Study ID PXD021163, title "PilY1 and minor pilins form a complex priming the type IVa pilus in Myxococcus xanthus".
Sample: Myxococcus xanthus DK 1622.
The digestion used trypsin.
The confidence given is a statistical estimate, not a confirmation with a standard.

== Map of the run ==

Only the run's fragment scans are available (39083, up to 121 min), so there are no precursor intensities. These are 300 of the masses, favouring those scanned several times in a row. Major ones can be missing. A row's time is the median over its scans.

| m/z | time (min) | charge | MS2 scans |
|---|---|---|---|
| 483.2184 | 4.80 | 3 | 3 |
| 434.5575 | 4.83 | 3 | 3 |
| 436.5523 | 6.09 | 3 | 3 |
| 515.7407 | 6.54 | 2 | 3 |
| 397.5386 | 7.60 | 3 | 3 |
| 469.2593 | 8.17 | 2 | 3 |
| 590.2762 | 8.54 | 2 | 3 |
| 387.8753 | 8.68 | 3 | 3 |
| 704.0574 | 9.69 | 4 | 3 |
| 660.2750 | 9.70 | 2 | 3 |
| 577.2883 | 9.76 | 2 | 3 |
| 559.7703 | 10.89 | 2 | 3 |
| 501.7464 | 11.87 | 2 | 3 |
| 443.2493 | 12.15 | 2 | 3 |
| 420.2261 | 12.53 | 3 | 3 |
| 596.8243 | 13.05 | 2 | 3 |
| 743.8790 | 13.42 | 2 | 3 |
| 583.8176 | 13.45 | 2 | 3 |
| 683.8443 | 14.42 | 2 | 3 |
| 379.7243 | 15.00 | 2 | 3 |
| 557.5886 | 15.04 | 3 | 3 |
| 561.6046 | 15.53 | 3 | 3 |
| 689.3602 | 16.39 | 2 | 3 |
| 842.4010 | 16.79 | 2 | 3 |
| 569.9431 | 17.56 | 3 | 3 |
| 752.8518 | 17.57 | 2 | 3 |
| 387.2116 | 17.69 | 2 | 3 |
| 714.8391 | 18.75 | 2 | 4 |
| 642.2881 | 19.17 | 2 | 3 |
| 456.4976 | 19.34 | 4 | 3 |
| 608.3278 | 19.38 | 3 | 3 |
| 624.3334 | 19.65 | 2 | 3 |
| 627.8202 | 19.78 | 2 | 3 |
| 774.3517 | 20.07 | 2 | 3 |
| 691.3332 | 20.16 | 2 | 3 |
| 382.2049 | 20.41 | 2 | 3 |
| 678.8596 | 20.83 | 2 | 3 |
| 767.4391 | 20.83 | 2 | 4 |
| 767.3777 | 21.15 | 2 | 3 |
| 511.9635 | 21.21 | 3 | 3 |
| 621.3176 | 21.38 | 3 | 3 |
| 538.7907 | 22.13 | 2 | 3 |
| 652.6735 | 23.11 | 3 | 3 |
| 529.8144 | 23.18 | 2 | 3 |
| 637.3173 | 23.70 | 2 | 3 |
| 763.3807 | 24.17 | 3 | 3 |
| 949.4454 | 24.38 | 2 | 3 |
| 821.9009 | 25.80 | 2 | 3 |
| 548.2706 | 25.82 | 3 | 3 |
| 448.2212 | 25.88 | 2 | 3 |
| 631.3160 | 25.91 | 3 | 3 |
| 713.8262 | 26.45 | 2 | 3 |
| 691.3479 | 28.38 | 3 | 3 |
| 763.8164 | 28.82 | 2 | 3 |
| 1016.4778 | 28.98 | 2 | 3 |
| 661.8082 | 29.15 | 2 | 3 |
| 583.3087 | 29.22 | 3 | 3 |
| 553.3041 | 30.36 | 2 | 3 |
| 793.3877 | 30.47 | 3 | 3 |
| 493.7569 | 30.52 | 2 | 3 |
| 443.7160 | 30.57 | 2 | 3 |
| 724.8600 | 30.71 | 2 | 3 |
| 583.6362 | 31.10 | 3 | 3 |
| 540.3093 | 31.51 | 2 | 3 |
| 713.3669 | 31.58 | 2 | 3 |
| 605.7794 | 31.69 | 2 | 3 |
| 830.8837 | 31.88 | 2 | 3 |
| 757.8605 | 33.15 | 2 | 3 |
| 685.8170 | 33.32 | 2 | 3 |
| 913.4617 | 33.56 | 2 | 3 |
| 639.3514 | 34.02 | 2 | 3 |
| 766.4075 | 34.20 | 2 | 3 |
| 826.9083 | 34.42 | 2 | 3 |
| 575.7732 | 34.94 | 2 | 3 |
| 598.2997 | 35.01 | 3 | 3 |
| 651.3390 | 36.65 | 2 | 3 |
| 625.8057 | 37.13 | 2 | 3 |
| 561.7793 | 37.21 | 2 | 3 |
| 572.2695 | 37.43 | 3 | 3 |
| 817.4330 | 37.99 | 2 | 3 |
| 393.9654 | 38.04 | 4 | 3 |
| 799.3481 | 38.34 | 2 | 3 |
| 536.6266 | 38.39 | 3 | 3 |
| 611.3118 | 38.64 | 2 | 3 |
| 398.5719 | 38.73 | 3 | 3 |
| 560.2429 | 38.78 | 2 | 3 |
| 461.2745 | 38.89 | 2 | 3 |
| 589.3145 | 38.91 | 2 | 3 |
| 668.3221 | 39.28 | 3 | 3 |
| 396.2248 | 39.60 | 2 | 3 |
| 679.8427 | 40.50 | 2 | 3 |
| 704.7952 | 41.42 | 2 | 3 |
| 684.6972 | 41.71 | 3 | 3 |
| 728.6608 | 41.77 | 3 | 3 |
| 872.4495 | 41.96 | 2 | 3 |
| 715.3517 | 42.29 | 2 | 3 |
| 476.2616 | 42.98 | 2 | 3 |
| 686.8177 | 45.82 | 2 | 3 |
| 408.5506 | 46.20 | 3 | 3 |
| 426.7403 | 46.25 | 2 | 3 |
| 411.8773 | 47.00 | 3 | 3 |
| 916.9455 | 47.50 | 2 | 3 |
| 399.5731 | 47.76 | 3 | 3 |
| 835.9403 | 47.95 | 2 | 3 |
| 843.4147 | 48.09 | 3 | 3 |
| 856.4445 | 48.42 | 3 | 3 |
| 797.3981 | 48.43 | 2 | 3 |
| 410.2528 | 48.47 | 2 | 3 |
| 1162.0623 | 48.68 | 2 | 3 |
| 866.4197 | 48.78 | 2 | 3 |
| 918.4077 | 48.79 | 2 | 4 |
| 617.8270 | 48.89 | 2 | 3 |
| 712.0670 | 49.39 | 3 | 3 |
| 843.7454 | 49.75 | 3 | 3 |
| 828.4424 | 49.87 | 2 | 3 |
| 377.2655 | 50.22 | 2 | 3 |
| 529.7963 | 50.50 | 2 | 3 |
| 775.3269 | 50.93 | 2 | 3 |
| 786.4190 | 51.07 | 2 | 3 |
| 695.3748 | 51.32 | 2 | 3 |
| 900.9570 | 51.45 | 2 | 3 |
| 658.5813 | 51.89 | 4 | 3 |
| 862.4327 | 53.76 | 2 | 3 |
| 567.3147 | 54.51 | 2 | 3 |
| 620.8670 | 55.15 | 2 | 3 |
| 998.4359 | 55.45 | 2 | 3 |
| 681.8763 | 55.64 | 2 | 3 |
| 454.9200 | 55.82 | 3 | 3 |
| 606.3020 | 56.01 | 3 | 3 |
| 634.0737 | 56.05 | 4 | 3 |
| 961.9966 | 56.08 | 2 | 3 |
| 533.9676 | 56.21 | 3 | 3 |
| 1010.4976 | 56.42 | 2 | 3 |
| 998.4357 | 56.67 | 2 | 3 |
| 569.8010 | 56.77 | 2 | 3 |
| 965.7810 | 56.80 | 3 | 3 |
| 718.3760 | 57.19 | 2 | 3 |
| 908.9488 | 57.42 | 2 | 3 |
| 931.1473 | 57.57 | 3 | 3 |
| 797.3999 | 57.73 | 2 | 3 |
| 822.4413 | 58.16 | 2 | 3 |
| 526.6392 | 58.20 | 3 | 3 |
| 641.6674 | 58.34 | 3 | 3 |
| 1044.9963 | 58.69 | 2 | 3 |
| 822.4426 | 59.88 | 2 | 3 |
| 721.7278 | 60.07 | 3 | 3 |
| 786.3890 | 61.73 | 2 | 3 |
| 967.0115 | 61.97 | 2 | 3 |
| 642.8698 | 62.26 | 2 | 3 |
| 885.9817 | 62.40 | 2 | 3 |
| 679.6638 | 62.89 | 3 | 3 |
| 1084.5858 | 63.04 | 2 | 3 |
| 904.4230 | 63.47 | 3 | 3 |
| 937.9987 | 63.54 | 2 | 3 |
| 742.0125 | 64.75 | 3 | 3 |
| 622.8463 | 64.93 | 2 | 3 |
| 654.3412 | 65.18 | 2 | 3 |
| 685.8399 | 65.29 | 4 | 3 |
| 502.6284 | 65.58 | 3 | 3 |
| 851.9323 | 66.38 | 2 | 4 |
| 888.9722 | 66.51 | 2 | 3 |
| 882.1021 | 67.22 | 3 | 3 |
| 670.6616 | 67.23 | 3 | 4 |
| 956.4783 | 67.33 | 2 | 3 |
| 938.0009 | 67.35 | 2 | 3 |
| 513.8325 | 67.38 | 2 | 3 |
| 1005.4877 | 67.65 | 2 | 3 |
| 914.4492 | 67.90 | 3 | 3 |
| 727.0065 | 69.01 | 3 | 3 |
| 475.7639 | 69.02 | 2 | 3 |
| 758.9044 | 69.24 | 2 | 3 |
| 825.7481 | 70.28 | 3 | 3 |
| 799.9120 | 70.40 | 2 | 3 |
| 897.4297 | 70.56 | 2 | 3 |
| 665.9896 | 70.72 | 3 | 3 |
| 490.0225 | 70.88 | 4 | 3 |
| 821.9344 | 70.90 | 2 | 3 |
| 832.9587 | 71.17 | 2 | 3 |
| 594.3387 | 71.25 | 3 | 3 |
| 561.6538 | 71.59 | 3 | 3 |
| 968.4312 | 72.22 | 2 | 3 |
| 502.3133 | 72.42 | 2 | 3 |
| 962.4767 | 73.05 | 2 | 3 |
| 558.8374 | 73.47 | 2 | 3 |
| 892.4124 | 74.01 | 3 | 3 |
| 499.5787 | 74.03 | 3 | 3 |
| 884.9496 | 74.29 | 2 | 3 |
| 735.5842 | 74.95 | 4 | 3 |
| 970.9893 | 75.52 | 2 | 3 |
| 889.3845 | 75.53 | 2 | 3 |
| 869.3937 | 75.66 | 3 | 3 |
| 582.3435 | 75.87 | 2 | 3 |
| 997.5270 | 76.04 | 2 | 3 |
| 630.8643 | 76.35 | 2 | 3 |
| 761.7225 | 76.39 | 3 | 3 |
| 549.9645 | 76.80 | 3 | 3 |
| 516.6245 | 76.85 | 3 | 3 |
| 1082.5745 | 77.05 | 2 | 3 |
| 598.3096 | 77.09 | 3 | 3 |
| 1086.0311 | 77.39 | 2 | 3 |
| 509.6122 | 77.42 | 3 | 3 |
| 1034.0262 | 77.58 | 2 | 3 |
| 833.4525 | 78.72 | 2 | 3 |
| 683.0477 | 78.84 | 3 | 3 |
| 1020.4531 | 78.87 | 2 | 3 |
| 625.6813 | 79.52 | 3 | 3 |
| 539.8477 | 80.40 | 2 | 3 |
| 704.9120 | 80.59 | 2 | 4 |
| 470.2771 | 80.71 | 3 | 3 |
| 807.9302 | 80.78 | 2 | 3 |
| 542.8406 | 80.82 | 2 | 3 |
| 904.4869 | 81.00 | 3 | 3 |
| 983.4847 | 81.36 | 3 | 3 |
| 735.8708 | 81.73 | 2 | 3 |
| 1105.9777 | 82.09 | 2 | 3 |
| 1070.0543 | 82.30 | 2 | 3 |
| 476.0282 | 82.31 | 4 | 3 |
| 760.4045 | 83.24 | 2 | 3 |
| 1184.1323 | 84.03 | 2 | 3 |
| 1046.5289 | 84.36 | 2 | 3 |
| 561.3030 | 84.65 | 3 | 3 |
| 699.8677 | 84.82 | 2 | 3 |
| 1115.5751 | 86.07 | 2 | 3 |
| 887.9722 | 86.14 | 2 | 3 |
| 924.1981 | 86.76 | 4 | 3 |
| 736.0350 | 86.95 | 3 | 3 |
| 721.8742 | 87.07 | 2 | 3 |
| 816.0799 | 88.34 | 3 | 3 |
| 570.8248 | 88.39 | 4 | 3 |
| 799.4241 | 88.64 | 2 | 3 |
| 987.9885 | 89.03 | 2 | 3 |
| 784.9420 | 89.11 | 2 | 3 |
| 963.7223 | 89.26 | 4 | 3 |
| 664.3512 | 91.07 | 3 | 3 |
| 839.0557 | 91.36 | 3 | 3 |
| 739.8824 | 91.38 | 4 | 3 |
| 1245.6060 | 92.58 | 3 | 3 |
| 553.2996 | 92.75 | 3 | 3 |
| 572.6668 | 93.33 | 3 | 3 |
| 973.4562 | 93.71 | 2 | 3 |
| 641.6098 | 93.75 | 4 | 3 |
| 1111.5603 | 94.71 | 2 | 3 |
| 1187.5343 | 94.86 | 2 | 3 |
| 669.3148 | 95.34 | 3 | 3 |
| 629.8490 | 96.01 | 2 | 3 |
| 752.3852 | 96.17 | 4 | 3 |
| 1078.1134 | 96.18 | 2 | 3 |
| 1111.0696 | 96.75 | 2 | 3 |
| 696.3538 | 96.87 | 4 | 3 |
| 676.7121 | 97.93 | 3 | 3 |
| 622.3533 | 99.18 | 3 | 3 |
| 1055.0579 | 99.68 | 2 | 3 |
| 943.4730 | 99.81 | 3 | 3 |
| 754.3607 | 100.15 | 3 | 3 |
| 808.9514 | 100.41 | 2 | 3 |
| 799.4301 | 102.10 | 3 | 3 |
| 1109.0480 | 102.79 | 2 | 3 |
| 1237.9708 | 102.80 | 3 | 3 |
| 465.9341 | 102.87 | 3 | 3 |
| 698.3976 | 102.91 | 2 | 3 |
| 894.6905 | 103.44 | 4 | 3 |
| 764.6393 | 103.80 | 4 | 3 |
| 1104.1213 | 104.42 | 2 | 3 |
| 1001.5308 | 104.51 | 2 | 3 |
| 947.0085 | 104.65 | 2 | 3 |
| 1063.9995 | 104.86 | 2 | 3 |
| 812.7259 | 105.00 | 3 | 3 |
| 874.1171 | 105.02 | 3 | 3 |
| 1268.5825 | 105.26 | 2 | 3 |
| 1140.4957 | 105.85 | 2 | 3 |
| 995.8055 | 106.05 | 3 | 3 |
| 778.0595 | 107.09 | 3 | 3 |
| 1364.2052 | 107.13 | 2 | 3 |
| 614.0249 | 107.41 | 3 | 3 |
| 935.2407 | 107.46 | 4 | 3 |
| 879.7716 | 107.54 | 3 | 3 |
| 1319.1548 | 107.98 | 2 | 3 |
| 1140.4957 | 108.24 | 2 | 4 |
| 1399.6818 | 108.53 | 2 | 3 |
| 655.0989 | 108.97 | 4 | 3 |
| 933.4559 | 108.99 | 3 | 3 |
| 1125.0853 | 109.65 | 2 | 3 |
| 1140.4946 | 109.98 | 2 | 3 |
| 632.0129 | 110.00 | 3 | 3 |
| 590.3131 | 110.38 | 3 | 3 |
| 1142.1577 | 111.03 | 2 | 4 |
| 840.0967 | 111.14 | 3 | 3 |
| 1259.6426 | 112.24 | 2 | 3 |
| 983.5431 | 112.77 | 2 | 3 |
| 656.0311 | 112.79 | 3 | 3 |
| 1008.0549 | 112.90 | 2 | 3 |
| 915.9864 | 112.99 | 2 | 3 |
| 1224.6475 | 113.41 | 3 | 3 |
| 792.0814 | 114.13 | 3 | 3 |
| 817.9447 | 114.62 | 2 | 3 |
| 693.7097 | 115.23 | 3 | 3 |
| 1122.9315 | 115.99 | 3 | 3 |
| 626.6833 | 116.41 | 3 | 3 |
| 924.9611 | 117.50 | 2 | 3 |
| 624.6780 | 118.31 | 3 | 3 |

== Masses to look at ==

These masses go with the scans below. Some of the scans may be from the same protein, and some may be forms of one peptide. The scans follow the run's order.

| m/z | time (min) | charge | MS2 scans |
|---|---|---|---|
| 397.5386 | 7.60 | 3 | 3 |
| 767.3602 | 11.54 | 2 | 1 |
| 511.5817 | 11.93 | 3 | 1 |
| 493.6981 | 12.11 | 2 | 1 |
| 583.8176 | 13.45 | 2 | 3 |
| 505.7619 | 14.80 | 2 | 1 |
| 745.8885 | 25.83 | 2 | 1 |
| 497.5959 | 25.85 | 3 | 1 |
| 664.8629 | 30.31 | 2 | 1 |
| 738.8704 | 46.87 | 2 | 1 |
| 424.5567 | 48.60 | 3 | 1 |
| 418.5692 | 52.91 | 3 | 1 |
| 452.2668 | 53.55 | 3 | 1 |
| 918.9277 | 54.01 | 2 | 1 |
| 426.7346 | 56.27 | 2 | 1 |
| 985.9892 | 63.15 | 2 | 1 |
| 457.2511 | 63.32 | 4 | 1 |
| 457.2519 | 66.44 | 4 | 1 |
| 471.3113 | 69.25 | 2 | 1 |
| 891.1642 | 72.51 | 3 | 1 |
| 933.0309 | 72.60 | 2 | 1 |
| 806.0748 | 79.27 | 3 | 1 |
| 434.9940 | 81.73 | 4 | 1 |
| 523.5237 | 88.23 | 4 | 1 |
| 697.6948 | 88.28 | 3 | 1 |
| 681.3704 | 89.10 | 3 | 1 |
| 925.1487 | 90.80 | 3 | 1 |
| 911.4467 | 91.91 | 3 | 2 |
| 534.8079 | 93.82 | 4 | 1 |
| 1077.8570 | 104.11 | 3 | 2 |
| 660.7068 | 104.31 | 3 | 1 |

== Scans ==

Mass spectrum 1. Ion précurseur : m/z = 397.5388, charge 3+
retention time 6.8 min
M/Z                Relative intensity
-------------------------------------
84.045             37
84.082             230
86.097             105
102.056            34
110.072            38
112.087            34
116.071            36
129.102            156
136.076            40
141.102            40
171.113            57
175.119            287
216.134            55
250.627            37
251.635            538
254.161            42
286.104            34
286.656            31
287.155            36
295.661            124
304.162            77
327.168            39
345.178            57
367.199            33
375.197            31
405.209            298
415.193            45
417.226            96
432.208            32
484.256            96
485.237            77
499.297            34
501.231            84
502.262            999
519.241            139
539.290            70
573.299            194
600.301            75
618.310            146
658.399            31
Proposed peptide: SKESSVAPTER (99%)
Source protein: Type VI secretion system-associated protein (MXAN_4807, Q1D305)
Ion assignments: immonium E-H2O (84.045), immonium K-NH3 (84.082), immonium E (102.056), immonium R-NH3 (112.087), internal VA (171.113), y1+ (175.119), b2+ (216.134), y4++ (251.635), y5++ (287.155), y2+ (304.162), b3-H2O+ (327.168), b3+ (345.178), y3+ (405.209), b4+ (432.208), y4-H2O+ (484.256), y4-NH3+ (485.237), b5-H2O+ (501.231), y4+ (502.262), b5+ (519.241), y5+ (573.299), b6-H2O+ (600.301), b6+ (618.310)

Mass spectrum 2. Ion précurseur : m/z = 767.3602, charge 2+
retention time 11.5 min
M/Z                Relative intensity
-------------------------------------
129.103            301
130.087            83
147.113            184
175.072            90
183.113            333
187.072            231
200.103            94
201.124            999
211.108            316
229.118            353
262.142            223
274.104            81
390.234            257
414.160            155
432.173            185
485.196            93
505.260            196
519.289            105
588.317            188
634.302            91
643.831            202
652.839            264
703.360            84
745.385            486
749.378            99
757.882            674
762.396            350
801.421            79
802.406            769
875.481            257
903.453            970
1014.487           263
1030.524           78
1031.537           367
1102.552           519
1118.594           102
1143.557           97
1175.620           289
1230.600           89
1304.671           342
Proposed peptide: SSEGAAQTGPQ(deam)GTVSR (85%)
Source protein: YtxH domain-containing protein (MXAN_2720, Q1D8T6)
Ion assignments: b2+ (175.072), internal GAA (200.103), internal SEG (274.104), b5-H2O+ (414.160), b5+ (432.173), b6-H2O+ (485.196), y5+ (519.289), y7+ (745.385), y8+ (802.406), y9+ (903.453), y10-NH3+ (1014.487), y11+ (1102.552), y13+ (1230.600)

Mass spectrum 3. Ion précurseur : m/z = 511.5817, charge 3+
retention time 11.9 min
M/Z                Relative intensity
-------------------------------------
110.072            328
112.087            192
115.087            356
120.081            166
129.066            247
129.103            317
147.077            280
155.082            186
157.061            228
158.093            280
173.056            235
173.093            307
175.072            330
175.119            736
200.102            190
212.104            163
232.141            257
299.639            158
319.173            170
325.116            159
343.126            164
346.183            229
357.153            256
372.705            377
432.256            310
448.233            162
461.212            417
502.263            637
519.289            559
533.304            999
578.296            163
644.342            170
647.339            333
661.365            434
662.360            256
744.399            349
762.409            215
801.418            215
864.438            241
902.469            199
Relative to scan 2, the neutral mass is about 0.98 Da lighter. The peaks in common include scan 2's b2+ and y5+. Shifted by that mass: that scan's y7+ to 744.399, y8+ to 801.418, y9+ to 902.469.
Proposed peptide: SSEGAAQTGPQGTVSR (90%)
Source protein: YtxH domain-containing protein (MXAN_2720, Q1D8T6)
Ion assignments: immonium R-NH3 (112.087), internal GA (129.066), a2+ (147.077), internal GP (155.082), b2-H2O+ (157.061), y1-NH3+ (158.093), b2+ (175.072), y1+ (175.119), internal AQ (200.102), b4-H2O+ (343.126), y7++ (372.705), y5-NH3+ (502.263), y5+ (519.289), y12-NH3++ (578.296), y7+ (744.399), y8+ (801.418), y9+ (902.469)

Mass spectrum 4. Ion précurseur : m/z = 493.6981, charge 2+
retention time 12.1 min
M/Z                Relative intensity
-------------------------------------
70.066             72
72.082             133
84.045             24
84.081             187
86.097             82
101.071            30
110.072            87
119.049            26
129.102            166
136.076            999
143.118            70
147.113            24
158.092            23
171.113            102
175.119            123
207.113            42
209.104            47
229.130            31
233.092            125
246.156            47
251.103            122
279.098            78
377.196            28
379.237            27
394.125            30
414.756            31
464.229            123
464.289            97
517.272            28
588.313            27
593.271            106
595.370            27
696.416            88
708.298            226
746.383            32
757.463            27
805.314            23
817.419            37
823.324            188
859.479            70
Proposed peptide: YDDESMAR (99%)
Source protein: SET domain protein (MXAN_2378, Q1D9S5)
Ion assignments: immonium E-H2O (84.045), immonium Y (136.076), y1-NH3+ (158.092), y1+ (175.119), y2-NH3+ (229.130), y2+ (246.156), a2+ (251.103), b2+ (279.098), y3+ (377.196), b3+ (394.125), y4+ (464.229), y5+ (593.271), y6+ (708.298), y7-H2O+ (805.314), y7+ (823.324)
Probably co-isolated: VAASAAAAEAR/2 at m/z 494.26, with b2+ (171.113), y5+ (517.272), y6+ (588.313), y8+ (746.383), y9+ (817.419)

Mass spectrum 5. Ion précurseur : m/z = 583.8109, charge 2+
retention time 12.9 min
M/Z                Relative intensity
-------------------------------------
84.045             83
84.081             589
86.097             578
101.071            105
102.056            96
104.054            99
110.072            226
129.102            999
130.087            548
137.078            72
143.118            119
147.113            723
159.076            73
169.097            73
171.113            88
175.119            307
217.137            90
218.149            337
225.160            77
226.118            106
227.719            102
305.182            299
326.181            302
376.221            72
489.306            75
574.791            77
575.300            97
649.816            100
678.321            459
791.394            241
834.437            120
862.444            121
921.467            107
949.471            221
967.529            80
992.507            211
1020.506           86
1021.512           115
Proposed peptide: RYTQELASAK (99%)
Source protein: Rossmann fold nucleotide-binding protein (MXAN_2885, Q1D8C7)
Ion assignments: immonium E-H2O (84.045), immonium K-NH3 (84.081), immonium L/I (86.097), immonium Q (101.071), immonium E (102.056), y1-H2O+ (129.102), y1-NH3+ (130.087), y1+ (147.113), internal AS (159.076), y2+ (218.149), y3+ (305.182), y4+ (376.221), y5+ (489.306), precursor-NH3++ (575.300), b5+ (678.321), b6+ (791.394), b7+ (862.444), b8+ (949.471), y9-H2O+ (992.507), b9+ (1020.506)

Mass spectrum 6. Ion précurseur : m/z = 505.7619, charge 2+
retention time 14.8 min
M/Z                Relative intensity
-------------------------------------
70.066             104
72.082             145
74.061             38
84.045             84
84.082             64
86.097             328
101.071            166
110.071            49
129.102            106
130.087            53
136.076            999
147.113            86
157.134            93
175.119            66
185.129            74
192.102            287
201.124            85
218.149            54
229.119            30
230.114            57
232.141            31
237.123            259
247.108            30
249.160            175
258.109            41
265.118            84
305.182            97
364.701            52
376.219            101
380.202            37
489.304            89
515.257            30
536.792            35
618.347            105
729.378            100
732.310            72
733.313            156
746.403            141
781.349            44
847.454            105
Compared with scan 5, the neutral mass is about 156.10 Da lighter. Recurring here: that scan's y1+, y2+, y3+, y4+ and y5+.
Proposed peptide: YTQELASAK (99%)
Source protein: Rossmann fold nucleotide-binding protein (MXAN_2885, Q1D8C7)
Ion assignments: immonium T (74.061), immonium E-H2O (84.045), immonium K-NH3 (84.082), immonium L/I (86.097), immonium Q (101.071), y1-H2O+ (129.102), y1-NH3+ (130.087), immonium Y (136.076), y1+ (147.113), internal LA-CO (157.134), internal LA (185.129), y2-NH3+ (201.124), y2+ (218.149), internal TQ (230.114), a2+ (237.123), b2-H2O+ (247.108), internal QE (258.109), b2+ (265.118), y3+ (305.182), y7-H2O++ (364.701), y4+ (376.219), y5+ (489.304), y6+ (618.347), y7-NH3+ (729.378), y7+ (746.403), y8+ (847.454)

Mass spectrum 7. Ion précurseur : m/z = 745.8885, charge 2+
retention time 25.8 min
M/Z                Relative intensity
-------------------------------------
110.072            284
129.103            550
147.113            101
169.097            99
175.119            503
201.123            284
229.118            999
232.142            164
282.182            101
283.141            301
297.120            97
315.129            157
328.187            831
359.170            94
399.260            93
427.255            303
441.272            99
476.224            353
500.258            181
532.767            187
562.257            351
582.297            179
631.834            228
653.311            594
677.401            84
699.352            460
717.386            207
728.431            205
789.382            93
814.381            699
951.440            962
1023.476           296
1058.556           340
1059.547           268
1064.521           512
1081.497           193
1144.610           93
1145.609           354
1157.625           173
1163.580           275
Proposed peptide: VEVVLHDAQGNPGR (99%)
Source protein: Malto-oligosyltrehalose trehalohydrolase (treZ, Q1DEW3)
Ion assignments: immonium H (110.072), y1+ (175.119), a2+ (201.123), b2+ (229.118), y2+ (232.142), internal DAQ (315.129), b3+ (328.187), a4+ (399.260), b4+ (427.255), internal EVVL (441.272), y9++ (476.224), y5+ (500.258), y10++ (532.767), y11++ (582.297), y12++ (631.834), b6+ (677.401), y7+ (699.352), y8+ (814.381), y9+ (951.440), y10+ (1064.521), y11+ (1163.580)

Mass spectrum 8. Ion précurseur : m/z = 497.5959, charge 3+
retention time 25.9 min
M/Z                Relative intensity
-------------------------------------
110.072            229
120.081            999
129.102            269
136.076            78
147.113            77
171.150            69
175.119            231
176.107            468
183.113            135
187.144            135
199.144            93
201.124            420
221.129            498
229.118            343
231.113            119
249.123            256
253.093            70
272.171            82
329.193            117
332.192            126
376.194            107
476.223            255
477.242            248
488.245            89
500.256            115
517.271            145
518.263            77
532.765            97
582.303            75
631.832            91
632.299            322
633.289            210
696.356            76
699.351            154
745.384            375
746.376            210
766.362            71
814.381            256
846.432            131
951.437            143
Same neutral mass as scan 7, in a different charge state and at about the same time. Recurring here: that scan's y5+, y7+, y8+, y9+, y9++, y10++, y11++ and y12++.
Proposed peptide: VEVVLHDAQGNPGR (99%)
Source protein: Malto-oligosyltrehalose trehalohydrolase (treZ, Q1DEW3)
Ion assignments: immonium H (110.072), y1+ (175.119), a2+ (201.124), b2+ (229.118), y3+ (329.193), y9++ (476.223), y5+ (500.256), y10++ (532.765), y11++ (582.303), y12++ (631.832), y13++ (696.356), y7+ (699.351), y8+ (814.381), y9+ (951.437)
Probably co-isolated: FTIDANGQK/2 at m/z 497.25, with y1+ (147.113), b2+ (249.123), y3+ (332.192), y5+ (517.271), y6+ (632.299), y7+ (745.384), y8+ (846.432)

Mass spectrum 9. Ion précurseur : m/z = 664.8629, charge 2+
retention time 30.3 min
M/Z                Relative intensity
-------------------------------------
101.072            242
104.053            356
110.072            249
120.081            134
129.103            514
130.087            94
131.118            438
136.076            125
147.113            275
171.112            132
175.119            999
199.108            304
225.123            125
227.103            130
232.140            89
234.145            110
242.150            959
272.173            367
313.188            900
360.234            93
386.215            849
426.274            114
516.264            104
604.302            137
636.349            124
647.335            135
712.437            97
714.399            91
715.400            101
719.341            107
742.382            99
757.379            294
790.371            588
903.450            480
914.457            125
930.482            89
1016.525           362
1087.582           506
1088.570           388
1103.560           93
Proposed peptide: LQALLADEDGRK (99%)
Source protein: Type VI secretion system-associated protein (MXAN_4807, Q1D305)
Ion assignments: immonium Q (101.072), y1-H2O+ (129.103), y1-NH3+ (130.087), y1+ (147.113), b2-NH3+ (225.123), b2+ (242.150), b3+ (313.188), y3+ (360.234), b4+ (426.274), y5+ (604.302), y6+ (719.341), y7+ (790.371), y8+ (903.450), y9+ (1016.525), y10+ (1087.582)

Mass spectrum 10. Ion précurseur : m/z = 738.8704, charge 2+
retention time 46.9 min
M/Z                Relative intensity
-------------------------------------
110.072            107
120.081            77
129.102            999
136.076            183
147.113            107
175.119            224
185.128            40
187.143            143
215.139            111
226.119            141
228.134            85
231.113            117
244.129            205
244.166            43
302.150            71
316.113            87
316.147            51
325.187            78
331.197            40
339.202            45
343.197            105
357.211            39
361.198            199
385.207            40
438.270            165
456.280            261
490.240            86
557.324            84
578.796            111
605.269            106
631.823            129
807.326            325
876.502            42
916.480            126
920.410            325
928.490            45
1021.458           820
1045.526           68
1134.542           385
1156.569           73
Proposed peptide: VDKLTLSDDEWR (99%)
Source protein: Peptide methionine sulfoxide reductase MsrB (msrB, Q1D9V3)
Ion assignments: y1+ (175.119), internal LT-CO (187.143), internal LT (215.139), internal DK (244.129), internal LSD (316.147), b3-H2O+ (325.187), b3+ (343.197), internal DKL (357.211), y2+ (361.198), b4-H2O+ (438.270), b4+ (456.280), y3+ (490.240), b5+ (557.324), y4+ (605.269), y10++ (631.823), y6+ (807.326), y7+ (920.410), y8+ (1021.458), y9+ (1134.542)

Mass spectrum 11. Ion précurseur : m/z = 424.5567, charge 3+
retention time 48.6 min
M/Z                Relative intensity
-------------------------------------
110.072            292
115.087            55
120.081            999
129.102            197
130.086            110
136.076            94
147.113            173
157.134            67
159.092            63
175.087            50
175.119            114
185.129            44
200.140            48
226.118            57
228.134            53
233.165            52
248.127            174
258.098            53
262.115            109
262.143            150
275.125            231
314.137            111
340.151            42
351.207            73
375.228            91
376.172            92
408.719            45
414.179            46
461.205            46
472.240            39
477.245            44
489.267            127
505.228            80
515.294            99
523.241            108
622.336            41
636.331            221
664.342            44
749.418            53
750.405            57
Proposed peptide: HHTFLFNLDK (99%)
Source protein: SET domain protein (MXAN_2378, Q1D9S5)
Ion assignments: immonium H (110.072), immonium F (120.081), y1-H2O+ (129.102), y1-NH3+ (130.086), y1+ (147.113), internal NL-CO (200.140), internal NL (228.134), y2+ (262.143), b2+ (275.125), y3+ (375.228), b3+ (376.172), y4-NH3+ (472.240), y4+ (489.267), b4-H2O+ (505.228), b4+ (523.241), b5+ (636.331), y6+ (749.418)

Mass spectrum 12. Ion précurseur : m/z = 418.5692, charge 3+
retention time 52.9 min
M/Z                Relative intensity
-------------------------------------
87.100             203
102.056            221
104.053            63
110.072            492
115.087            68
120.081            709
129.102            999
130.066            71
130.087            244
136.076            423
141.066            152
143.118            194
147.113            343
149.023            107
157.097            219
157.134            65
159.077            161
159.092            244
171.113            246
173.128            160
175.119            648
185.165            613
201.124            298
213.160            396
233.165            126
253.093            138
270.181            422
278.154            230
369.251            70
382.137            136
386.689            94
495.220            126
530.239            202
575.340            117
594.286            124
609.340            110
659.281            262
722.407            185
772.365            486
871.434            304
Proposed peptide: LGVLVIEHDMK (99%)
Source protein: Branched chain amino acid ABC transporter, ATP-binding protein (livG, Q1CXU4)
Ion assignments: immonium E (102.056), immonium M (104.053), immonium H (110.072), y1-H2O+ (129.102), y1-NH3+ (130.087), a2+ (143.118), y1+ (147.113), b2+ (171.113), b3+ (270.181), y2+ (278.154), internal GVLV (369.251), internal EHD (382.137), y6++ (386.689), internal IEHD (495.220), y4+ (530.239), y5+ (659.281), y6+ (772.365), y7+ (871.434)

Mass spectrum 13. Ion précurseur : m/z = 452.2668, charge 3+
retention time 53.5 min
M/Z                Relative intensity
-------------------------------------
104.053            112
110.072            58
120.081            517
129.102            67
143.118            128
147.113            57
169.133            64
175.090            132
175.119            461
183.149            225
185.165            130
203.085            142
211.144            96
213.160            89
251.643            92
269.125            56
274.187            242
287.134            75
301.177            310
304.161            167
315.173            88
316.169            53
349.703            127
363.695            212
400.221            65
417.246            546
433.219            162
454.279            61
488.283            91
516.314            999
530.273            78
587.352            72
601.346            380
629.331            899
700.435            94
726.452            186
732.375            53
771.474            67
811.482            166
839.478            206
Proposed peptide: FERPVPIVLER (99%)
Source protein: Peptidase, M50A (S2P protease) subfamily (MXAN_2557, Q1D997)
Ion assignments: immonium F (120.081), y1+ (175.119), internal PI-CO (183.149), internal IV-CO (185.165), internal PI (211.144), internal IV (213.160), y2-NH3+ (287.134), y2+ (304.161), b5++ (315.173), y3-NH3+ (400.221), y3+ (417.246), b3+ (433.219), y4+ (516.314), b4+ (530.273), y6+ (726.452), a7+ (811.482), b7+ (839.478)

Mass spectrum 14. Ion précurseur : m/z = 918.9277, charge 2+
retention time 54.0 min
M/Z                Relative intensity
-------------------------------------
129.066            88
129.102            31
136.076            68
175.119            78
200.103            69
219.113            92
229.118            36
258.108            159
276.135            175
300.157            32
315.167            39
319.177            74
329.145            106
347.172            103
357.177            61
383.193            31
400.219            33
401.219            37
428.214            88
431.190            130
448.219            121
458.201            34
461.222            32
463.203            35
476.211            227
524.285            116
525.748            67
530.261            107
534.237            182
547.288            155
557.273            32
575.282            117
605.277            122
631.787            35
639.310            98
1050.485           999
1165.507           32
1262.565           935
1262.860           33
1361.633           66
Proposed peptide: FAGAEVPDPQADDTFTR (99%)
Source protein: Malto-oligosyltrehalose trehalohydrolase (treZ, Q1DEW3)
Ion assignments: internal AG (129.066), y1+ (175.119), internal QA (200.103), b2+ (219.113), internal EV (229.118), internal GAE (258.108), b3+ (276.135), internal AEV (300.157), a4+ (319.177), internal AGAE (329.145), b4+ (347.172), internal GAEV (357.177), a5+ (448.219), b5-H2O+ (458.201), b5+ (476.211), y4+ (524.285), y9++ (525.748), a6+ (547.288), b6-H2O+ (557.273), b6+ (575.282), y11++ (631.787), y5+ (639.310), y9+ (1050.485), y10+ (1165.507), y11+ (1262.565), y12+ (1361.633)

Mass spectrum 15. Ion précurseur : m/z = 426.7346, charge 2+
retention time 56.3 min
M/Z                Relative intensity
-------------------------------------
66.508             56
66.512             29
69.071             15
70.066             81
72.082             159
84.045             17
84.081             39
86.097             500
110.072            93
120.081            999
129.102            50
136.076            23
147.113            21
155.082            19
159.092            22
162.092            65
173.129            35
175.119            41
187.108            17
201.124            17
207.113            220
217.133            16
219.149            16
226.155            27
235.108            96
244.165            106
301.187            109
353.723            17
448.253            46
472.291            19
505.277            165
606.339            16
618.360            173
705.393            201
Proposed peptide: FSIGFGPK (99%)
Source protein: Peptidase, M50A (S2P protease) subfamily (MXAN_2557, Q1D997)
Ion assignments: immonium P (70.066), immonium K-NH3 (84.081), immonium L/I (86.097), immonium F (120.081), y1-H2O+ (129.102), y1+ (147.113), internal GP (155.082), internal SI-CO (173.129), internal SI (201.124), a2+ (207.113), y2-H2O+ (226.155), b2+ (235.108), y2+ (244.165), y3+ (301.187), y4+ (448.253), y5+ (505.277), y6+ (618.360), y7+ (705.393)

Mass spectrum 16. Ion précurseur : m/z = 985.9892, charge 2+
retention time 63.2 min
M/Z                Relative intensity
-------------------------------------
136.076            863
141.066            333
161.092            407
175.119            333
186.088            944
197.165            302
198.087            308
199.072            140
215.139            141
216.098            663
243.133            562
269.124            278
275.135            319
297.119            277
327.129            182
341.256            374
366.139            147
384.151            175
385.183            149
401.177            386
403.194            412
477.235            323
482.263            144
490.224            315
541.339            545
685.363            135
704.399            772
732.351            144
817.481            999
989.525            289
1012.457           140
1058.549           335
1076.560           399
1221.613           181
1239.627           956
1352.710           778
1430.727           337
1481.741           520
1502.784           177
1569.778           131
Proposed peptide: KVIEAYLGDSYLESQGGAA (99%)
Source protein: Branched chain amino acid ABC transporter, ATP-binding protein (livG, Q1CXU4)
Ion assignments: immonium Y (136.076), y2+ (161.092), internal QG (186.088), internal SQ-H2O (198.087), internal IE-CO (215.139), internal SQ (216.098), internal IE (243.133), y4+ (275.135), b3+ (341.256), y5+ (403.194), internal IEAY (477.235), y6+ (490.224), b5+ (541.339), b6+ (704.399), y8+ (732.351), b7+ (817.481), b9+ (989.525), b10-H2O+ (1058.549), b10+ (1076.560), b11-H2O+ (1221.613), b11+ (1239.627), b12+ (1352.710), b13+ (1481.741)

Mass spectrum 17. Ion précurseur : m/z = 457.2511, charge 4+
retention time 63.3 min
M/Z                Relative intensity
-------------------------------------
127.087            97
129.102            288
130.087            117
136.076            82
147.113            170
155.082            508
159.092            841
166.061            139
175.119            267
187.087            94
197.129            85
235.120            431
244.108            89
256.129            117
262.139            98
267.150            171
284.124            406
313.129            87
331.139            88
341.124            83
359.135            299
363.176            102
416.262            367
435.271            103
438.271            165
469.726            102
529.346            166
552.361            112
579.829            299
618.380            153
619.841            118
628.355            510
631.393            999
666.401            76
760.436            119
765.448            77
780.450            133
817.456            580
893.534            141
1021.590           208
Proposed peptide: VN(deam)GWLPHQINHLGLAR (90%)
Source protein: Branched chain amino acid ABC transporter, ATP-binding protein (livG, Q1CXU4)
Ion assignments: immonium W (159.092), y1+ (175.119), internal N(deam)GW (359.135), internal PHQ (363.176), y4+ (416.262), y5+ (529.346), y10++ (579.829), y11-NH3++ (619.841), y11++ (628.355), y6+ (666.401), y7+ (780.450), y8+ (893.534), y9+ (1021.590)

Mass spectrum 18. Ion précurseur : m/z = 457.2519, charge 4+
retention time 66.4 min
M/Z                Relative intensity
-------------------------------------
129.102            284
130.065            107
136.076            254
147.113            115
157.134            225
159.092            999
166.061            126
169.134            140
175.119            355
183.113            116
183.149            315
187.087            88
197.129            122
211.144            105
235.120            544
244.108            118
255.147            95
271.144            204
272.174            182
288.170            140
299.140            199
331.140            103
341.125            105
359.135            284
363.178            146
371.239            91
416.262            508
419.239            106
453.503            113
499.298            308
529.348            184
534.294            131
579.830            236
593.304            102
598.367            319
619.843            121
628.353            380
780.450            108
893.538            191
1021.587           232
Same precursor as scan 17, but 3 min later. The peaks in common include scan 17's y1+, y4+, y5+, y7+, y8+, y9+, y10++ and y11++.
Proposed peptide: VN(deam)GWLPHQINHLGLAR (90%)
Source protein: Branched chain amino acid ABC transporter, ATP-binding protein (livG, Q1CXU4)
Ion assignments: immonium W (159.092), y1+ (175.119), internal N(deam)GW (359.135), internal PHQ (363.178), y4+ (416.262), y11+++ (419.239), y5+ (529.348), y10++ (579.830), y11-NH3++ (619.843), y11++ (628.353), y7+ (780.450), y8+ (893.538), y9+ (1021.587)

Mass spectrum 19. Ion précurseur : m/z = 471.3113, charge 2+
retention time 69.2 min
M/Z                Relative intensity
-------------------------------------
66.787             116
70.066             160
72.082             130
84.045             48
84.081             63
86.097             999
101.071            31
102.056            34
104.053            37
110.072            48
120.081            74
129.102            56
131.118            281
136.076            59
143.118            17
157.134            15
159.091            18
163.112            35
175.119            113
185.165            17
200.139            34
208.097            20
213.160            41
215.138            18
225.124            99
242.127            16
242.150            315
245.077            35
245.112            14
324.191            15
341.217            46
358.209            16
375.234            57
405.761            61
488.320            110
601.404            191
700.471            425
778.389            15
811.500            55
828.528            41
Proposed peptide: LQVLLSLR (99%)
Source protein: Malto-oligosyltrehalose trehalohydrolase (treZ, Q1DEW3)
Ion assignments: immonium V (72.082), immonium Q-NH3 (84.045), immonium L/I (86.097), immonium Q (101.071), y1+ (175.119), internal VL-CO (185.165), internal VL (213.160), b2-NH3+ (225.124), b2+ (242.150), b3-NH3+ (324.191), b3+ (341.217), y3-NH3+ (358.209), y3+ (375.234), y7-H2O++ (405.761), y4+ (488.320), y5+ (601.404), y6+ (700.471), y7-NH3+ (811.500), y7+ (828.528)

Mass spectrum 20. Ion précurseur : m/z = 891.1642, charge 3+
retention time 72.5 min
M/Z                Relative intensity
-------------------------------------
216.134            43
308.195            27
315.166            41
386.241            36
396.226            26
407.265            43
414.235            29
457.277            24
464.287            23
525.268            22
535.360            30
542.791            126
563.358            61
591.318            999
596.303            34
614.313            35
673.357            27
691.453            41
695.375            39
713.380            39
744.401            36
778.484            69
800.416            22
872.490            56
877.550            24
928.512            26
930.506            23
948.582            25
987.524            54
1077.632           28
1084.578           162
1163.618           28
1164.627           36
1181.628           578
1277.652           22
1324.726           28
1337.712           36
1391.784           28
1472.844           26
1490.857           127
Proposed peptide: GSIGVEAVSKPPIVGVPPGSVAEQAGLR (99%)
Source protein: Peptidase, M50A (S2P protease) subfamily (MXAN_2557, Q1D997)
Ion assignments: internal SK (216.134), internal PPI (308.195), b4+ (315.166), a5+ (386.241), b5-H2O+ (396.226), internal PPIV (407.265), b5+ (414.235), internal PPIVG (464.287), b6-H2O+ (525.268), y11++ (542.791), internal PPIVGV (563.358), y12++ (591.318), b7-H2O+ (596.303), b7+ (614.313), y6+ (673.357), b8-H2O+ (695.375), b8+ (713.380), y7+ (744.401), b9+ (800.416), y18++ (872.490), b10+ (928.512), y9+ (930.506), y10+ (987.524), y11+ (1084.578), y12-H2O+ (1163.618), y12-H2O+ isotope (1164.627), y12+ (1181.628), y14+ (1337.712), b15+ (1391.784), b16-H2O+ (1472.844), b16+ (1490.857)

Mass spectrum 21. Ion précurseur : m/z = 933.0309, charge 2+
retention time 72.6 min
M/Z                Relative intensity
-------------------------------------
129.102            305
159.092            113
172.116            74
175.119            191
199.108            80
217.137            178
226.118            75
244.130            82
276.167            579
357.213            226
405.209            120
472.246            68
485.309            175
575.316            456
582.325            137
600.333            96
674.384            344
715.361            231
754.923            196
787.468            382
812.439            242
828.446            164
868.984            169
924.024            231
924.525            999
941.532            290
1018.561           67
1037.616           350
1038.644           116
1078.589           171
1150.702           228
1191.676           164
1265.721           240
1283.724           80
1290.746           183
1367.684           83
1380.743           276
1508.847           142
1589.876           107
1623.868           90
Proposed peptide: KLDKDDLLHLVGLETR (99%)
Source protein: YtxH domain-containing protein (MXAN_2720, Q1D8T6)
Ion assignments: y1+ (175.119), internal DK (244.130), y2+ (276.167), b3+ (357.213), y3+ (405.209), b4+ (485.309), y5+ (575.316), b5-H2O+ (582.325), b5+ (600.333), y6+ (674.384), b6+ (715.361), y13++ (754.923), y7+ (787.468), y14++ (812.439), b7+ (828.446), y15++ (868.984), precursor-H2O++ (924.024), y8+ (924.525), b8+ (941.532), y9+ (1037.616), b9+ (1078.589), y10+ (1150.702), b10+ (1191.676), y11+ (1265.721), b11+ (1290.746), y12+ (1380.743), y13+ (1508.847), b14+ (1589.876), y14+ (1623.868)

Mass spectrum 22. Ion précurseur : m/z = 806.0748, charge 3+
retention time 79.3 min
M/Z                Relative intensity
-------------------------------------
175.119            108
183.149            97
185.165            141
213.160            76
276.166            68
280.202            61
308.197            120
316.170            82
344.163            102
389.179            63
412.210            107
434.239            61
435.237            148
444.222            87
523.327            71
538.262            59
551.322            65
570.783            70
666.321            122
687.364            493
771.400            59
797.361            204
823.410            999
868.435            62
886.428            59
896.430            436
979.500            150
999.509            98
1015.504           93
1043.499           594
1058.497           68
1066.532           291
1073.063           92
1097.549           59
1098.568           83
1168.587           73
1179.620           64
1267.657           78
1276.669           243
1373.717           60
Proposed peptide: ATVEHGAMVFPPISGVPYQPYR (99%)
Source protein: Rossmann fold nucleotide-binding protein (MXAN_2885, Q1D8C7)
Ion assignments: y1+ (175.119), internal PPI (308.197), internal PYQ (389.179), y6++ (412.210), y3+ (435.237), b5+ (538.262), internal PPISGV (551.322), b11++ (570.783), b7+ (666.321), y12++ (687.364), b8+ (797.361), y6+ (823.410), a9+ (868.435), b9+ (896.430), y8+ (979.500), y18-H2O++ (999.509), a10+ (1015.504), b10+ (1043.499), y9+ (1066.532), y10+ (1179.620), y11+ (1276.669), y12+ (1373.717)

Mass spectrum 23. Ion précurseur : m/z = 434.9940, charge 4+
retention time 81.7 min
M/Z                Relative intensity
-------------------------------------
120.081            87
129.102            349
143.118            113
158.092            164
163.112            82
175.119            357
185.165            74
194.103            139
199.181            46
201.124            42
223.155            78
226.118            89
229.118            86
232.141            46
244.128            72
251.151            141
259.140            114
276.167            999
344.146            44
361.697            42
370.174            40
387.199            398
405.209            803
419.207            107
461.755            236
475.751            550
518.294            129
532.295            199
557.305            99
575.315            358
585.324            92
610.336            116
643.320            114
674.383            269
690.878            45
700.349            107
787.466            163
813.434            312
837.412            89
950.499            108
Compared with scan 21, the neutral mass is about 128.10 Da lighter. Recurring here: that scan's y1+, y2+, y3+, y5+, y6+ and y7+. Shifted by that mass, divided by the ion's charge: that scan's b3+ to 229.118 (b2+ here), b7+ to 700.349 (b6+ here), b8+ to 813.434 (b7+ here), b9+ to 950.499 (b8+ here), y13++ to 690.878 (y12++ here).
Proposed peptide: LDKDDLLHLVGLETR (99%)
Source protein: YtxH domain-containing protein (MXAN_2720, Q1D8T6)
Ion assignments: y1-NH3+ (158.092), y1+ (175.119), y3-H2O++ (194.103), a2+ (201.124), internal LH-CO (223.155), b2+ (229.118), internal DK (244.128), internal LH (251.151), y2-NH3+ (259.140), y2+ (276.167), internal DDL (344.146), y3-H2O+ (387.199), y3+ (405.209), b8++ (475.751), y4+ (518.294), b9++ (532.295), y5-H2O+ (557.305), y5+ (575.315), b11++ (610.336), y6+ (674.383), y12++ (690.878), b6+ (700.349), y7+ (787.466), b7+ (813.434), b8+ (950.499)

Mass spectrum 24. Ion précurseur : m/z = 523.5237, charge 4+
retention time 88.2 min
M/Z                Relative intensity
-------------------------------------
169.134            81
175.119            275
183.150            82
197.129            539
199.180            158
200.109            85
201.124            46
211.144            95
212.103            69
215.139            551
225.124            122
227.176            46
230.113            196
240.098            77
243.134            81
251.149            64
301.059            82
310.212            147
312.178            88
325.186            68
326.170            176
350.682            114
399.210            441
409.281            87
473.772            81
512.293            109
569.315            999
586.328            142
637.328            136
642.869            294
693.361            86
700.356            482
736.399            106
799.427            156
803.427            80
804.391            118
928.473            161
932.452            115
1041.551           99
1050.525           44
Proposed peptide: ELTQQAEHLLEVMGLSHR (99%)
Source protein: Branched chain amino acid ABC transporter, ATP-binding protein (livG, Q1CXU4)
Ion assignments: y1+ (175.119), internal LL-CO (199.180), y3++ (200.109), internal LS (201.124), internal TQ-H2O (212.103), a2+ (215.139), b2-H2O+ (225.124), internal LL (227.176), internal TQ (230.113), b2+ (243.134), internal HL (251.149), y2+ (312.178), b3-H2O+ (326.170), y6++ (350.682), y3+ (399.210), y4+ (512.293), y5+ (569.315), y6+ (700.356), y7+ (799.427), y8+ (928.473), y9+ (1041.551), b9+ (1050.525)

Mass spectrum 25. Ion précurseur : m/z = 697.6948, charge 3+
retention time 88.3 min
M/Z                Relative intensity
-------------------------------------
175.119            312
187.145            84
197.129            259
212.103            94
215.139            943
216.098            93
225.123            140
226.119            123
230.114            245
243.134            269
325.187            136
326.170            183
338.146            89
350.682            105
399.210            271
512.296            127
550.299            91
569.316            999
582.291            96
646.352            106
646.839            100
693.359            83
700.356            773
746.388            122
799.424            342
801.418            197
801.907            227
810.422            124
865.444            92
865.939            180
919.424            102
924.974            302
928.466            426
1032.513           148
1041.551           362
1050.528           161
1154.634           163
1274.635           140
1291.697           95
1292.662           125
Same neutral mass as scan 24, at another charge and at about the same time. The peaks in common include scan 24's y3+, y4+, y5+, y6+, y6++, y7+, y8+ and y9+.
Proposed peptide: ELTQQAEHLLEVMGLSHR (99%)
Source protein: Branched chain amino acid ABC transporter, ATP-binding protein (livG, Q1CXU4)
Ion assignments: y1+ (175.119), internal TQ-H2O (212.103), a2+ (215.139), b2-H2O+ (225.123), internal TQ (230.114), b2+ (243.134), b3-H2O+ (326.170), internal AEH (338.146), y6++ (350.682), y3+ (399.210), y4+ (512.296), y5+ (569.316), b5-H2O+ (582.291), y11++ (646.352), y6+ (700.356), y13++ (746.388), y7+ (799.424), y14-H2O++ (801.418), y14-NH3++ (801.907), y14++ (810.422), y15-H2O++ (865.444), y15-NH3++ (865.939), b8-H2O+ (919.424), y16++ (924.974), y8+ (928.466), b9-H2O+ (1032.513), y9+ (1041.551), b9+ (1050.528), y10+ (1154.634), b11-H2O+ (1274.635), y11+ (1291.697)

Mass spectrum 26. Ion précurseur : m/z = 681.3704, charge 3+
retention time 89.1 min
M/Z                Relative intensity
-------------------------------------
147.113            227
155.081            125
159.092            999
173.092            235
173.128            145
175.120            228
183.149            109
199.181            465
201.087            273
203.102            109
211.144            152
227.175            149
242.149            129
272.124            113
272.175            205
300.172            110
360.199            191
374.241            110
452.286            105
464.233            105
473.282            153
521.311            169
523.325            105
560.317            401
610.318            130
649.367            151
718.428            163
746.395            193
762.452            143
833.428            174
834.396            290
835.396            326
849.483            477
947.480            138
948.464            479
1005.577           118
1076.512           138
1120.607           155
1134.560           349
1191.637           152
Proposed peptide: AEAGAPLLQADGVSIQFGGLK (99%)
Source protein: Branched chain amino acid ABC transporter, ATP-binding protein (livG, Q1CXU4)
Ion assignments: y1+ (147.113), a2+ (173.092), b2+ (201.087), b3+ (272.124), y4+ (374.241), internal PLLQ (452.286), y5+ (521.311), internal PLLQA (523.325), b7+ (610.318), y6+ (649.367), y7+ (762.452), y8+ (849.483), y10+ (1005.577), y11+ (1120.607), y12+ (1191.637)
Probably co-isolated: TTSTTVGGFLQDSWSIANR/3 at m/z 681.01, with y1+ (175.120), b2+ (203.102), y3+ (360.199), y4+ (473.282), y5+ (560.317), y6+ (746.395), y7+ (833.428), y9+ (1076.512)

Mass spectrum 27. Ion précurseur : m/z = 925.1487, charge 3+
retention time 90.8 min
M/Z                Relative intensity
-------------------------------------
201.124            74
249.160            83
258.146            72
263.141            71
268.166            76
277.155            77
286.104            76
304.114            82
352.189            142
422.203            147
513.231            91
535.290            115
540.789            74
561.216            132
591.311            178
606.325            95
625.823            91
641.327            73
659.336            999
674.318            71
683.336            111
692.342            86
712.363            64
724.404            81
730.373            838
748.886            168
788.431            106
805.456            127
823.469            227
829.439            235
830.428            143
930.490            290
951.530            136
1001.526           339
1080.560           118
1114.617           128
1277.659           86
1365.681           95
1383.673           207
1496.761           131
Proposed peptide: QPGVGLATVGAETSDLYLATVAPGSAAEK (90%)
Source protein: Peptidase, M50A (S2P protease) subfamily (MXAN_2557, Q1D997)
Ion assignments: internal TV (201.124), internal LY-CO (249.160), y2-H2O+ (258.146), internal VAP (268.166), internal LY (277.155), internal TSD-H2O (286.104), internal TSD (304.114), b5-NH3+ (422.203), internal PGSAAE (513.231), b6-NH3+ (535.290), b7-NH3+ (606.325), y7-H2O+ (641.327), y7+ (659.336), y8-H2O+ (712.363), b8+ (724.404), y8+ (730.373), b9-H2O+ (805.456), b9+ (823.469), y9+ (829.439), y10+ (930.490), b11+ (951.530), y11+ (1001.526), b12+ (1080.560), y12+ (1114.617), y13+ (1277.659), b15-H2O+ (1365.681), b15+ (1383.673), b16+ (1496.761)

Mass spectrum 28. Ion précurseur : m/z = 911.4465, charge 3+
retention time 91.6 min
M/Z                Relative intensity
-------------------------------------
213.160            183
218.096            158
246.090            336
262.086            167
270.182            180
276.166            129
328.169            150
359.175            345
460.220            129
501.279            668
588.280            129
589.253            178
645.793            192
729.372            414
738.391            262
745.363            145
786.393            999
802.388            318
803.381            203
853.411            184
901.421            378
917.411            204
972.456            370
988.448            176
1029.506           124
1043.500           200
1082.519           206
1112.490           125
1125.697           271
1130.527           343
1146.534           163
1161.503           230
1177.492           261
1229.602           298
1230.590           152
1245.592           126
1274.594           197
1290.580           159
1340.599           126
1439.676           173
Proposed peptide: no peptide assigned

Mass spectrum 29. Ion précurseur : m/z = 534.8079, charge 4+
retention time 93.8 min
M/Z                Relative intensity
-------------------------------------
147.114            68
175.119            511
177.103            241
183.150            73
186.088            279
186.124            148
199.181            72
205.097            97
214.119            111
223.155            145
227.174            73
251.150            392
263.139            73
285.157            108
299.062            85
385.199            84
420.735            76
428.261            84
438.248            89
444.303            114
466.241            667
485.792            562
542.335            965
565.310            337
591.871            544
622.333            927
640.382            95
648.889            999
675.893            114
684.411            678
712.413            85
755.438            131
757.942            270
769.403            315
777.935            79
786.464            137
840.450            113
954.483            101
Proposed peptide: HLSAGVGFANVIIQGLDLRR (99%)
Source protein: Rossmann fold nucleotide-binding protein (MXAN_2885, Q1D8C7)
Ion assignments: y1+ (175.119), internal GF-CO (177.103), internal AN (186.088), internal NV-CO (186.124), internal II-CO (199.181), internal GF (205.097), internal NV (214.119), a2+ (223.155), internal II (227.174), b2+ (251.150), internal ANV (285.157), b8++ (385.199), y7-NH3++ (420.735), a5+ (438.248), y3+ (444.303), b5+ (466.241), y8++ (485.792), y9++ (542.335), b6+ (565.310), y10++ (591.871), b7+ (622.333), y11-NH3++ (640.382), y11++ (648.889), y12-NH3++ (675.893), y12++ (684.411), y6-NH3+ (712.413), y13++ (757.942), b8+ (769.403), y14-NH3++ (777.935), y14++ (786.464), b9+ (840.450), b10+ (954.483)

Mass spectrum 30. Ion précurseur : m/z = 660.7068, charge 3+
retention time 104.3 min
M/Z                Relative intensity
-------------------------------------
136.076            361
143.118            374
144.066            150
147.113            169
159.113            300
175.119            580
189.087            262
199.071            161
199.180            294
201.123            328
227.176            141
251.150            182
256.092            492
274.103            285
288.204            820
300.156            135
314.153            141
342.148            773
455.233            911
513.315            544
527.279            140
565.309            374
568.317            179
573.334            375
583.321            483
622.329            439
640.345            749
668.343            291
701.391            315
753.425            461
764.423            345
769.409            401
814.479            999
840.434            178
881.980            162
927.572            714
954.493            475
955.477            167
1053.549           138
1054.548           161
Relative to scan 29, the neutral mass is about 156.10 Da lighter. The peaks in common include scan 29's b2+, b6+, b7+, b8+, b9+, b10+ and y1+. Shifted by that mass: that scan's y3+ to 288.204 (y2+ here).
Proposed peptide: HLSAGVGFANVIIQGLDLR (99%)
Source protein: Rossmann fold nucleotide-binding protein (MXAN_2885, Q1D8C7)
Ion assignments: y1+ (175.119), internal II-CO (199.180), internal LS (201.123), internal II (227.176), b2+ (251.150), y2+ (288.204), b11++ (527.279), b6+ (565.309), y5+ (573.334), b7+ (622.329), y6+ (701.391), b8+ (769.409), y7+ (814.479), b9+ (840.434), y8+ (927.572), b10+ (954.493), b11+ (1053.549), b11+ isotope (1054.548)

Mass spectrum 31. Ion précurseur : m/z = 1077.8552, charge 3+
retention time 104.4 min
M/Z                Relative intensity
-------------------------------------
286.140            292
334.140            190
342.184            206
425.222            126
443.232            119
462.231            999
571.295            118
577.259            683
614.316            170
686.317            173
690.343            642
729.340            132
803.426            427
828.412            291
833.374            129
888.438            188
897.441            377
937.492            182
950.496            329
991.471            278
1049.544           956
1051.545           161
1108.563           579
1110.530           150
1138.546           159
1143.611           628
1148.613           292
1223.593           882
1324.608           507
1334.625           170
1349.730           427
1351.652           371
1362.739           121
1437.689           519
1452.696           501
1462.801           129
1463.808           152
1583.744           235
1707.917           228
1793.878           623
Proposed peptide: no peptide assigned

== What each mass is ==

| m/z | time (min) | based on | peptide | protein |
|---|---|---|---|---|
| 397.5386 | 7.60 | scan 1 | SKESSVAPTER | Type VI secretion system-associated protein (Q1D305) |
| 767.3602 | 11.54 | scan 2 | SSEGAAQTGPQ(deam)GTVSR | YtxH domain-containing protein (Q1D8T6) |
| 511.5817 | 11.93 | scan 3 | SSEGAAQTGPQGTVSR | YtxH domain-containing protein (Q1D8T6) |
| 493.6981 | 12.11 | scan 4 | YDDESMAR | SET domain protein (Q1D9S5) |
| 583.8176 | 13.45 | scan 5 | RYTQELASAK | Rossmann fold nucleotide-binding protein (Q1D8C7) |
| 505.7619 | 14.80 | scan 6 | YTQELASAK | Rossmann fold nucleotide-binding protein (Q1D8C7) |
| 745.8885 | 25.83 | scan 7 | VEVVLHDAQGNPGR | treZ |
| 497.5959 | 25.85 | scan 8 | VEVVLHDAQGNPGR | treZ |
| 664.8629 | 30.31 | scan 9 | LQALLADEDGRK | Type VI secretion system-associated protein (Q1D305) |
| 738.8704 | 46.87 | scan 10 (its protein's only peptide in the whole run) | VDKLTLSDDEWR | msrB (rests on one peptide) |
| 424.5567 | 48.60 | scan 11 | HHTFLFNLDK | SET domain protein (Q1D9S5) |
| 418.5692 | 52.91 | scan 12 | LGVLVIEHDMK | livG |
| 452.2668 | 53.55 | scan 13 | FERPVPIVLER | Peptidase, M50A (S2P protease) subfamily (Q1D997) |
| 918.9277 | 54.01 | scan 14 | FAGAEVPDPQADDTFTR | treZ |
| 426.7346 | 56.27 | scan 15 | FSIGFGPK | Peptidase, M50A (S2P protease) subfamily (Q1D997) |
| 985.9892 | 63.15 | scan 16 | KVIEAYLGDSYLESQGGAA | livG |
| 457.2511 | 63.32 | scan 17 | VN(deam)GWLPHQINHLGLAR | livG |
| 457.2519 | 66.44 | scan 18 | VN(deam)GWLPHQINHLGLAR | livG |
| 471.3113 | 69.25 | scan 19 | LQVLLSLR | treZ |
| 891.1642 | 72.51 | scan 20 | GSIGVEAVSKPPIVGVPPGSVAEQAGLR | Peptidase, M50A (S2P protease) subfamily (Q1D997) |
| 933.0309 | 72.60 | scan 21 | KLDKDDLLHLVGLETR | YtxH domain-containing protein (Q1D8T6) |
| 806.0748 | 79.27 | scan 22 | ATVEHGAMVFPPISGVPYQPYR | Rossmann fold nucleotide-binding protein (Q1D8C7) |
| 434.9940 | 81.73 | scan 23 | LDKDDLLHLVGLETR | YtxH domain-containing protein (Q1D8T6) |
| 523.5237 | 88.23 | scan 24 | ELTQQAEHLLEVMGLSHR | livG |
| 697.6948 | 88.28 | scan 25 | ELTQQAEHLLEVMGLSHR | livG |
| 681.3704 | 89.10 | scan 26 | AEAGAPLLQADGVSIQFGGLK | livG |
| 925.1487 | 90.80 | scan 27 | QPGVGLATVGAETSDLYLATVAPGSAAEK | Peptidase, M50A (S2P protease) subfamily (Q1D997) |
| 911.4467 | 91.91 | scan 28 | unknown | - |
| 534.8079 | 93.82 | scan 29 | HLSAGVGFANVIIQGLDLRR | Rossmann fold nucleotide-binding protein (Q1D8C7) |
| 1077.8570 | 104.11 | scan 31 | unknown | - |
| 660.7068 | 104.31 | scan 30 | HLSAGVGFANVIIQGLDLR | Rossmann fold nucleotide-binding protein (Q1D8C7) |

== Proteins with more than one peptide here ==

- Scans 1 and 9: 2 peptides of Type VI secretion system-associated protein (MXAN_4807, Q1D305). These scans cover residues 2-12 and 140-151 of its 164 residues.
- Scans 2, 3, 21 and 23: 3 peptides of YtxH domain-containing protein (MXAN_2720, Q1D8T6). These scans cover residues 9-24 and 82-97 of its 99 residues.
- Scans 4 and 11: 2 peptides of SET domain protein (MXAN_2378, Q1D9S5). These scans cover residues 56-73 of its 220 residues.
- Scans 5, 6, 22, 29 and 30: 5 peptides of Rossmann fold nucleotide-binding protein (MXAN_2885, Q1D8C7). These scans cover residues 13-41 and 59-80 of its 381 residues.
- Scans 7, 8, 14 and 19: 3 peptides of Malto-oligosyltrehalose trehalohydrolase (treZ, Q1DEW3). These scans cover residues 41-54, 484-500 and 562-569 of its 621 residues.
- Scans 12, 16, 17, 18, 24, 25 and 26: 5 peptides of Branched chain amino acid ABC transporter, ATP-binding protein (livG, Q1CXU4). These scans cover residues 10-30, 80-95, 159-176, 235-245 and 276-294 of its 294 residues.
- Scans 13, 15, 20 and 27: 4 peptides of Peptidase, M50A (S2P protease) subfamily (MXAN_2557, Q1D997). These scans cover residues 49-56, 182-192, 218-245 and 307-335 of its 555 residues.